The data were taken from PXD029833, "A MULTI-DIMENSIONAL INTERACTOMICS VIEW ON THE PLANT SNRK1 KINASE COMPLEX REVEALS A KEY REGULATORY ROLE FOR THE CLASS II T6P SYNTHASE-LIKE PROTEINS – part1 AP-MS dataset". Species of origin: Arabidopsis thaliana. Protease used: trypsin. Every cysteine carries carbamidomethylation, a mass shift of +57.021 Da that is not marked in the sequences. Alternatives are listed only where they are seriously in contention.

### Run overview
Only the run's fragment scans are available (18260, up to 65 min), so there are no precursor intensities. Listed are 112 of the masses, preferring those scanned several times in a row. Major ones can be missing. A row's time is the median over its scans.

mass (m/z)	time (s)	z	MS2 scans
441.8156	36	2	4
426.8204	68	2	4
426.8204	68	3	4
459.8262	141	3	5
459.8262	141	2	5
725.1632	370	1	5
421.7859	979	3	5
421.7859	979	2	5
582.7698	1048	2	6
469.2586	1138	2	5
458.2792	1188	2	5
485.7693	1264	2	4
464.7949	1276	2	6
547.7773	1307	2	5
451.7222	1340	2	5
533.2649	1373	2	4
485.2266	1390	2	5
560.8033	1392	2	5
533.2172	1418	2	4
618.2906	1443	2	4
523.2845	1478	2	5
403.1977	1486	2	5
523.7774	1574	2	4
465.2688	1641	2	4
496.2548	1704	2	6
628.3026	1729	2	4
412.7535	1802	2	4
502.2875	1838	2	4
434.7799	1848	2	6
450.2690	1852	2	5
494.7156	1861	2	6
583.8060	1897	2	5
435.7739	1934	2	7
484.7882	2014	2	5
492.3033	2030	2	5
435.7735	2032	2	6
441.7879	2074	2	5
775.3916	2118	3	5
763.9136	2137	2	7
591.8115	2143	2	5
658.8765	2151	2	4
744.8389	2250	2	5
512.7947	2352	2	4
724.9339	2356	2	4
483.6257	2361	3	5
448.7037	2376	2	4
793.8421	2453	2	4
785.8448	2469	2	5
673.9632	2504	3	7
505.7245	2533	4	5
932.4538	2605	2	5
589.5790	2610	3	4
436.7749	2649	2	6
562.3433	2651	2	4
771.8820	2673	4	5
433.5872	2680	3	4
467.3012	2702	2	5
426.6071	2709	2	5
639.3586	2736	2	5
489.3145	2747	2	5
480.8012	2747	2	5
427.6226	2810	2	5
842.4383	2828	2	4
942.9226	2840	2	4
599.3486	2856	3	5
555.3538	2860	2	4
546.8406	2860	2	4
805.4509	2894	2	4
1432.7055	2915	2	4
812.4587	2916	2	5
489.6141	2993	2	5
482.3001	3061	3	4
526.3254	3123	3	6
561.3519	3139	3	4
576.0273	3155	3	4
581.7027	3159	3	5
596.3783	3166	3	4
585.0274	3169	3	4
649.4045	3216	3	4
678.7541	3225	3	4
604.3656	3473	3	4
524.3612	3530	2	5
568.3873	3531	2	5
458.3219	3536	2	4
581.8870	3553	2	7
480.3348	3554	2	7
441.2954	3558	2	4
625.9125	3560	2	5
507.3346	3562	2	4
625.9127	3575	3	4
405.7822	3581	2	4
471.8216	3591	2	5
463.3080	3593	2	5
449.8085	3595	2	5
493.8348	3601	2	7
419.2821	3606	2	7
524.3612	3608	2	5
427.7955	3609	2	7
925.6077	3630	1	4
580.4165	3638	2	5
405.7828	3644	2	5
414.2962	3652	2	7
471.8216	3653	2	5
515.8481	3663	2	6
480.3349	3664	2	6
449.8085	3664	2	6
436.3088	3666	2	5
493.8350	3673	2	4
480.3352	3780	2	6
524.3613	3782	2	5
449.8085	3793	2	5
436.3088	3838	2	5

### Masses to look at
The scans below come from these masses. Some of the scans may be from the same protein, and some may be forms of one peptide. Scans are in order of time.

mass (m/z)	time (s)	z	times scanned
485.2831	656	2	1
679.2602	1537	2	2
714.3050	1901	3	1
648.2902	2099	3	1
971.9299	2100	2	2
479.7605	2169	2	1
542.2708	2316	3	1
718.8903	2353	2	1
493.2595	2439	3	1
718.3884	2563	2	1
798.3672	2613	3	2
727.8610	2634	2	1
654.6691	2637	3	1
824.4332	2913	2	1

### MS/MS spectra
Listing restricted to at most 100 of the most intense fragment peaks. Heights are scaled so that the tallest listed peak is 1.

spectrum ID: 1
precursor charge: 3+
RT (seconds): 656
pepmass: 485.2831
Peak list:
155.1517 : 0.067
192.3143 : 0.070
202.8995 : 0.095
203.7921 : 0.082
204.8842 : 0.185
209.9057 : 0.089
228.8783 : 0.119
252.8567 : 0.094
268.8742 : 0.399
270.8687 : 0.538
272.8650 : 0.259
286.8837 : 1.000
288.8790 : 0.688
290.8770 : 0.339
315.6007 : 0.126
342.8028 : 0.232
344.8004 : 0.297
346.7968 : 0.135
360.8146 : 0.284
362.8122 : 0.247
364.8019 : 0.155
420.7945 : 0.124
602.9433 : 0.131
What each peak is: no assignments
Suggested sequence: unassigned

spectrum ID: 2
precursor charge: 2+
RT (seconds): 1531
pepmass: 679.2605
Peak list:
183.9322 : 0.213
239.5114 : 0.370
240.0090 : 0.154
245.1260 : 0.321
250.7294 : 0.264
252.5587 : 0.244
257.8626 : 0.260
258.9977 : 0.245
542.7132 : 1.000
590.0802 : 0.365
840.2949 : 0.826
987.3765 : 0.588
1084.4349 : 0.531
What each peak is: y6 at 840.2949, y7 +F at 987.3765, y8 +P at 1084.4349, y8^2 at 542.7132, internal PF at 245.1260
Suggested sequence: GDTPFCSEECR
Conf.: 90%
From: FCS-Like Zinc finger 1 (FLZ1, Q9FGQ9) (or a close relative)

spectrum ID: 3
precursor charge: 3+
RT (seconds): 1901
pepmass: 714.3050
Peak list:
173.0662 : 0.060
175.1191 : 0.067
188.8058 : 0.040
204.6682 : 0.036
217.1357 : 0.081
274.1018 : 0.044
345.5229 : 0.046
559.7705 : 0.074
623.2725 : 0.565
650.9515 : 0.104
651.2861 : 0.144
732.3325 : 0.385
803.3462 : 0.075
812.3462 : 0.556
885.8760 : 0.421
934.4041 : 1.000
What each peak is: y1 +R at 175.1191, y8^2 at 559.7705, y11^2 +SEE at 732.3325, y12^2 +C at 812.3462, y13^2 +F at 885.8760, y14^2 +P at 934.4041, y14^3 at 623.2725, b3 +GDT at 274.1018, y12-18^2 at 803.3462
Suggested sequence: GDTPFCSEECRQEQIER
Conf.: 90%
From: FCS-Like Zinc finger 1 (FLZ1, Q9FGQ9)

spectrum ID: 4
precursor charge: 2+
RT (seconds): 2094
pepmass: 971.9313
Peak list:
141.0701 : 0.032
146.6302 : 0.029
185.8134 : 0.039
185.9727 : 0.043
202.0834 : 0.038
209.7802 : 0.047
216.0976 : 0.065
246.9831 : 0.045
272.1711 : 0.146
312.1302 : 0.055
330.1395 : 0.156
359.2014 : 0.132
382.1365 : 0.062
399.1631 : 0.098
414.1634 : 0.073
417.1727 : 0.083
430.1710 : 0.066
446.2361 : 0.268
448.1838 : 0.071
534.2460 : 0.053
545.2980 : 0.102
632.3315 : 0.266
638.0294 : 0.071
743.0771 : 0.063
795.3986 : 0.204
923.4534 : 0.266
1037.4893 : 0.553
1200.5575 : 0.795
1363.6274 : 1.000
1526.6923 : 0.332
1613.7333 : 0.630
What each peak is: y2 +PR at 272.1711, y3 +S at 359.2014, y4 +S at 446.2361, y5 +V at 545.2980, y6 +S at 632.3315, y7 +Y at 795.3986, y8 +Q at 923.4534, y9 +N at 1037.4893, y10 +Y at 1200.5575, y11 +Y at 1363.6274, y12 +Y at 1526.6923, y13 +S at 1613.7333, b2 +NS at 202.0834, b3 +Q at 330.1395, b4 +S at 417.1727, b3-18 at 312.1302, b4-18 at 399.1631, internal SQ at 216.0976, internal SYY at 414.1634
Suggested sequence: NSQSYYYNQYSVSSPR
Conf.: 99%
From: FCS-Like Zinc finger 1 (FLZ1, Q9FGQ9)

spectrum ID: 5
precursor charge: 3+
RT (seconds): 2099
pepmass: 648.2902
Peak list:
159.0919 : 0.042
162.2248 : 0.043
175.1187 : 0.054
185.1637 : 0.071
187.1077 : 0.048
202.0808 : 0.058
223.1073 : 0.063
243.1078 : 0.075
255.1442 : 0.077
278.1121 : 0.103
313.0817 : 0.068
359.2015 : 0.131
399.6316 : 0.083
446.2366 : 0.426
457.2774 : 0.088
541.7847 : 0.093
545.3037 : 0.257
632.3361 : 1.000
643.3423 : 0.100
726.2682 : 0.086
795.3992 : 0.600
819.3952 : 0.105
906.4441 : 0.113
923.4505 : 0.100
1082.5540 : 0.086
The same neutral mass as scan 4, in a different charge state and at about the same time. Shared peaks include scan 4's b2, y3, y4, y5, y6, y7 and y8.
What each peak is: y1 +R at 175.1187, y3 +SP at 359.2015, y4 +S at 446.2366, y5 +V at 545.3037, y6 +S at 632.3361, y7 +Y at 795.3992, y8 +Q at 923.4505, b2 +NS at 202.0808, y2-17 at 255.1442, b6-17 at 726.2682, internal SV at 187.1077, internal NQ at 243.1078, internal YN at 278.1121
Suggested sequence: NSQSYYYNQYSVSSPR
Conf.: 99%
From: FCS-Like Zinc finger 1 (FLZ1, Q9FGQ9)

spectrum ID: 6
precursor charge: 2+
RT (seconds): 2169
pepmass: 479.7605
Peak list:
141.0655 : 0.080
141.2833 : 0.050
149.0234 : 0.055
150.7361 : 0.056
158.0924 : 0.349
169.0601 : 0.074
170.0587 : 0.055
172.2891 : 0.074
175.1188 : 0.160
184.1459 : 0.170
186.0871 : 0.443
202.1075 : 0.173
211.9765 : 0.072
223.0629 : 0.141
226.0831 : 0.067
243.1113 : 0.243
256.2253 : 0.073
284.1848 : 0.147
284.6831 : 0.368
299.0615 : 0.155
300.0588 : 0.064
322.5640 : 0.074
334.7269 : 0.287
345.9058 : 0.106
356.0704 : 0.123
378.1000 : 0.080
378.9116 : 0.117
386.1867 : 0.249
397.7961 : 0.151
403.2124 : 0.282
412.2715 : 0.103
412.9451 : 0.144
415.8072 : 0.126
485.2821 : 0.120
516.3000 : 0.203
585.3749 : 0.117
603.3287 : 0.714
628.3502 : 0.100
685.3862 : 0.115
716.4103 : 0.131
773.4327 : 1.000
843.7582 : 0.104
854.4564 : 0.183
What each peak is: y1 +R at 175.1188, y3 +PM at 403.2124, y4 +L at 516.3000, y5 +S at 603.3287, y6 +L at 716.4103, y7 +G at 773.4327, b2 +NA at 186.0871, b3 +G at 243.1113, y3-17 at 386.1867, b2-17 at 169.0601, b3-17 at 226.0831, a2 at 158.0924
Suggested sequence: NAGLSLPMR
Conf.: 99%
From: a variant or close relative of Uncharacterized protein (AXX17_At2g25510, A0A178VPN8)

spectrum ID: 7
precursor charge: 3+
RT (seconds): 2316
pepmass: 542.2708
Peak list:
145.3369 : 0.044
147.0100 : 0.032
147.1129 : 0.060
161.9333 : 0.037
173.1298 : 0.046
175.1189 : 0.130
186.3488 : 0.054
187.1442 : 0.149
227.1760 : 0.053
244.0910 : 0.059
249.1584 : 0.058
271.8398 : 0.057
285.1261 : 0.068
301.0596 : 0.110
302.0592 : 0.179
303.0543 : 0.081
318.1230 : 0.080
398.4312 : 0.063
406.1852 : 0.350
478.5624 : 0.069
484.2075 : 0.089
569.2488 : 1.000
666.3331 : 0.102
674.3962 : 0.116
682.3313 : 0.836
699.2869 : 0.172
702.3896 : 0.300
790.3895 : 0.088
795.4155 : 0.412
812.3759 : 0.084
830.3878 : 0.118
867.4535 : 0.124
What each peak is: y1 +R at 175.1189, y3 +AC at 406.1852, y4 +Y at 569.2488, y4^2 at 285.1261, y5 +L at 682.3313, y6 +L at 795.4155, b7 at 830.3878, y2-17 at 318.1230, b4-18 at 484.2075, b6-18 at 699.2869, b7-18 at 812.3759, internal IL at 227.1760
Suggested sequence: EDKEQSILLYACR
Conf.: 90%
From: DNA-directed RNA polymerases II, IV and V subunit 9B (NRPB9B, Q8L5V0)

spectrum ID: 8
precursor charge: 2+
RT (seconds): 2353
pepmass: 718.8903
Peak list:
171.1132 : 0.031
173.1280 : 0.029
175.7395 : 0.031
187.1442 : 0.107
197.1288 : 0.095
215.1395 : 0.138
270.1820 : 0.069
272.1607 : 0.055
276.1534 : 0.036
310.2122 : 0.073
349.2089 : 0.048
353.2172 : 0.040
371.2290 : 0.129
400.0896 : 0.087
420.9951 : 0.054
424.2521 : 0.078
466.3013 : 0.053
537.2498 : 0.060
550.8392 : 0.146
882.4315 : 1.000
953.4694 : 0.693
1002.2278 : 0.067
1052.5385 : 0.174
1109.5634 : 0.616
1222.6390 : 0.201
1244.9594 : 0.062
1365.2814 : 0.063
What each peak is: y8 at 882.4315, y9 +A at 953.4694, y10 +V at 1052.5385, y11 +G at 1109.5634, y12 +I at 1222.6390, b2 +IT at 215.1395, b2-18 at 197.1288, b3-18 at 310.2122, b5-18 at 466.3013, a2 at 187.1442, internal IG at 171.1132, internal IGV at 270.1820, internal TIG at 272.1607, internal TIGV at 371.2290
Suggested sequence: ITIGVAPTFSSTSR
Conf.: 90%
From: Protein WVD2-like 2 (WDL2, Q9ASW8)

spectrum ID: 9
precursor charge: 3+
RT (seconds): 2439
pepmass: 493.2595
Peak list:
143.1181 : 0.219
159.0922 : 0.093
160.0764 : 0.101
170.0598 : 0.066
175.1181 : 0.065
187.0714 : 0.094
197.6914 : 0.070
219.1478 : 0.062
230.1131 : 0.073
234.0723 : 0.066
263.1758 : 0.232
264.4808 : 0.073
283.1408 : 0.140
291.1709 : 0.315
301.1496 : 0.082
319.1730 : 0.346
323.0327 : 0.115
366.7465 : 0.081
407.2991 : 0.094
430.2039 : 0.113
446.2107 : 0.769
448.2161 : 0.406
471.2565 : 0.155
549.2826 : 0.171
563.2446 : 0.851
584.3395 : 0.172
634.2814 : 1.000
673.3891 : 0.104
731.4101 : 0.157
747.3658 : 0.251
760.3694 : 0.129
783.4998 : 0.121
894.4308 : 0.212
What each peak is: y1 +R at 175.1181, y3 +SG at 319.1730, y4 +E at 448.2161, y5 +D at 563.2446, y6 +A at 634.2814, y7 +L at 747.3658, y8 +F at 894.4308, b5 at 471.2565, b6 +L at 584.3395, b7 +F at 731.4101, y4-18 at 430.2039, a2 at 143.1181, internal AD at 187.0714, internal QT at 230.1131, internal QTA-18 at 283.1408, internal QTA at 301.1496
Suggested sequence: AVQTALFLADESGR
Conf.: 99%
From: Protein OXIDATIVE STRESS 3 LIKE 6 (O3L6, Q945P6)

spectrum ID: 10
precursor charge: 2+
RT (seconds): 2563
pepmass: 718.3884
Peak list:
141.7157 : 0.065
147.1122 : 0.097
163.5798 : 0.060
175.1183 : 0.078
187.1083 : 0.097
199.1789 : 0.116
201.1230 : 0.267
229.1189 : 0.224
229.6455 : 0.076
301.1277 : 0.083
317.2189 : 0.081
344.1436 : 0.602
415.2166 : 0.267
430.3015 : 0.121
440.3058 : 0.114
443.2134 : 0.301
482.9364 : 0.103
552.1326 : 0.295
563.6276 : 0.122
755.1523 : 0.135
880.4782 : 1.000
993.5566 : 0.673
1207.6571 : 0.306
What each peak is: y1 +K at 147.1122, y3 +GI at 317.2189, y4 +L at 430.3015, y8 at 880.4782, y9 +I at 993.5566, y11 +DV at 1207.6571, b2 +VE at 229.1189, b3 +D at 344.1436, b4 +V at 443.2134, a2 at 201.1230, a4 at 415.2166
Suggested sequence: VEDVIGETYLGIK
Conf.: 99%
From: Uncharacterized protein (AXX17_At2g25510, A0A178VPN8)

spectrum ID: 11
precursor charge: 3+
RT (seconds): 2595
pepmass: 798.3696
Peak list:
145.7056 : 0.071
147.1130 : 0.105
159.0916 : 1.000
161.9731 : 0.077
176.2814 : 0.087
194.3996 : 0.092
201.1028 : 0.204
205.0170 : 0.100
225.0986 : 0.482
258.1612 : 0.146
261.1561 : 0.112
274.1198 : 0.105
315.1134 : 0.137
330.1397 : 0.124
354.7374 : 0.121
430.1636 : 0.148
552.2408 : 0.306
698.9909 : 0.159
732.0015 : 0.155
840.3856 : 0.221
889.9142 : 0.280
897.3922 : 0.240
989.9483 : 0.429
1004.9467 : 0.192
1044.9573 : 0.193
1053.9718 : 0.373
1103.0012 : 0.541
What each peak is: no assignments
Suggested sequence: unassigned

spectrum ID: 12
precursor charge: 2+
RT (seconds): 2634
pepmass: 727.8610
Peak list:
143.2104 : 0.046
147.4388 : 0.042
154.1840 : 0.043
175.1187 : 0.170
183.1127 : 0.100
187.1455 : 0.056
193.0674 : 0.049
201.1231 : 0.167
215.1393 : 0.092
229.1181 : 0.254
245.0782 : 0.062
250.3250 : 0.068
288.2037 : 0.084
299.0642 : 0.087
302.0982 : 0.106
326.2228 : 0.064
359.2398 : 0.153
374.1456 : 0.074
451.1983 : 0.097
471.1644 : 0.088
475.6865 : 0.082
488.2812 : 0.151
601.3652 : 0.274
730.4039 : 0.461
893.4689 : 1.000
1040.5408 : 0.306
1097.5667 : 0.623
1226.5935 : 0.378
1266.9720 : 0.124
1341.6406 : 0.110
What each peak is: y1 +R at 175.1187, y2 +I at 288.2037, y3 +A at 359.2398, y4 +E at 488.2812, y5 +I at 601.3652, y6 +E at 730.4039, y7 +Y at 893.4689, y8 +F at 1040.5408, y9 +G at 1097.5667, y10 +E at 1226.5935, y11 +D at 1341.6406, b2 +LD at 229.1181, a2 at 201.1231, internal DE at 245.0782, internal DEG at 302.0982
Suggested sequence: LDEGFYEIEAIR
Conf.: 99%
From: Chromo domain-containing protein LHP1 (LHP1, Q946J8)

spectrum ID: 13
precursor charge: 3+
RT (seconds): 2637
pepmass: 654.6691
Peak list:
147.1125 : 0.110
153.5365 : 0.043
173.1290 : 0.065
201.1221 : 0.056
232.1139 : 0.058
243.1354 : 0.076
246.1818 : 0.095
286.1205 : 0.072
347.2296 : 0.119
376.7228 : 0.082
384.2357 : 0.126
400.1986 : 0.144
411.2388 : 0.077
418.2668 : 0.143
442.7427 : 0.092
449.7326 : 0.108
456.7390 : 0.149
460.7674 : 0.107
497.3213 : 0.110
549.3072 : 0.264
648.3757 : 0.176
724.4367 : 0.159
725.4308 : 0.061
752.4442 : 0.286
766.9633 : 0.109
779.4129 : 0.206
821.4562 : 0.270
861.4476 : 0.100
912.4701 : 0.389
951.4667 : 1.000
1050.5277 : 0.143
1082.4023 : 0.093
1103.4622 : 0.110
What each peak is: y1 +K at 147.1125, y2 +V at 246.1818, y3 +T at 347.2296, y4 +A at 418.2668, y5 +M at 549.3072, y6 +V at 648.3757, y7 +M at 779.4129, y9 +GD at 951.4667, y10 +V at 1050.5277, b3 +LNR at 384.2357, b4 +L at 497.3213, b7 +PSA at 752.4442, b7^2 at 376.7228, b8 +C at 912.4701, b8^2 at 456.7390, y4-17^2 at 201.1221
Suggested sequence: LNRLPSACVGDMVMATVK
Conf.: 99%
From: Large ribosomal subunit protein uL14x/uL14z/uL14y (RPL23A, P49690)

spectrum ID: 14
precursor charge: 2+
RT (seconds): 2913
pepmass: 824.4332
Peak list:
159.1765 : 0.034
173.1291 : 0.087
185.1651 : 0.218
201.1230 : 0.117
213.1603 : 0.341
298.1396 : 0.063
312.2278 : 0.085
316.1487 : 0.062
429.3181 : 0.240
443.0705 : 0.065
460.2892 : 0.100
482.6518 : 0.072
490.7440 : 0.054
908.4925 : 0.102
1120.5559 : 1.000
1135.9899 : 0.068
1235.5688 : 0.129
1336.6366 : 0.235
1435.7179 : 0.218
What each peak is: y4 at 460.2892, y8 at 908.4925, y10 +PD at 1120.5559, y11 +D at 1235.5688, y12 +T at 1336.6366, y13 +V at 1435.7179, b2 +IV at 213.1603, b3 +V at 312.2278, a2 at 185.1651, internal VT-28 at 173.1291, internal VT at 201.1230, internal VTD-18 at 298.1396, internal VTD at 316.1487
Suggested sequence: IVVTDPDSVFDALTR
Conf.: 90%
From: Eukaryotic translation initiation factor 2 subunit alpha (EIF2A, Q9FE78)

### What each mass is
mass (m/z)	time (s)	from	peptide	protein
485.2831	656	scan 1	no label	-
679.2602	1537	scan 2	GDTPFCSEECR	FLZ1 (or a close relative)
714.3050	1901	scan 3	GDTPFCSEECRQEQIER	FLZ1
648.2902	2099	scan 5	NSQSYYYNQYSVSSPR	FLZ1
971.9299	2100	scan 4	NSQSYYYNQYSVSSPR	FLZ1
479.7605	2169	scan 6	NAGLSLPMR	a variant or close relative of Uncharacterized protein (A0A178VPN8)
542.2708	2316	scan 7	EDKEQSILLYACR	NRPB9B
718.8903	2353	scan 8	ITIGVAPTFSSTSR	WDL2
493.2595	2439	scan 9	AVQTALFLADESGR	O3L6
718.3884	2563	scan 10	VEDVIGETYLGIK	Uncharacterized protein (A0A178VPN8)
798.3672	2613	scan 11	no label	-
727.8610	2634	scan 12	LDEGFYEIEAIR	LHP1
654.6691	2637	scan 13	LNRLPSACVGDMVMATVK	RPL23A
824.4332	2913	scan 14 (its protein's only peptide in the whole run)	IVVTDPDSVFDALTR	EIF2A (rests on one peptide)

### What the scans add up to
- Scans 2, 3, 4 and 5: 3 peptides of FCS-Like Zinc finger 1 (FLZ1, Q9FGQ9). These scans cover residues 63-78 and 119-135 of its 177 residues. 1 of the peptides could also come from a close relative.
- Scans 6 and 10: 2 peptides of Uncharacterized protein (AXX17_At2g25510, A0A178VPN8) or of its close relatives.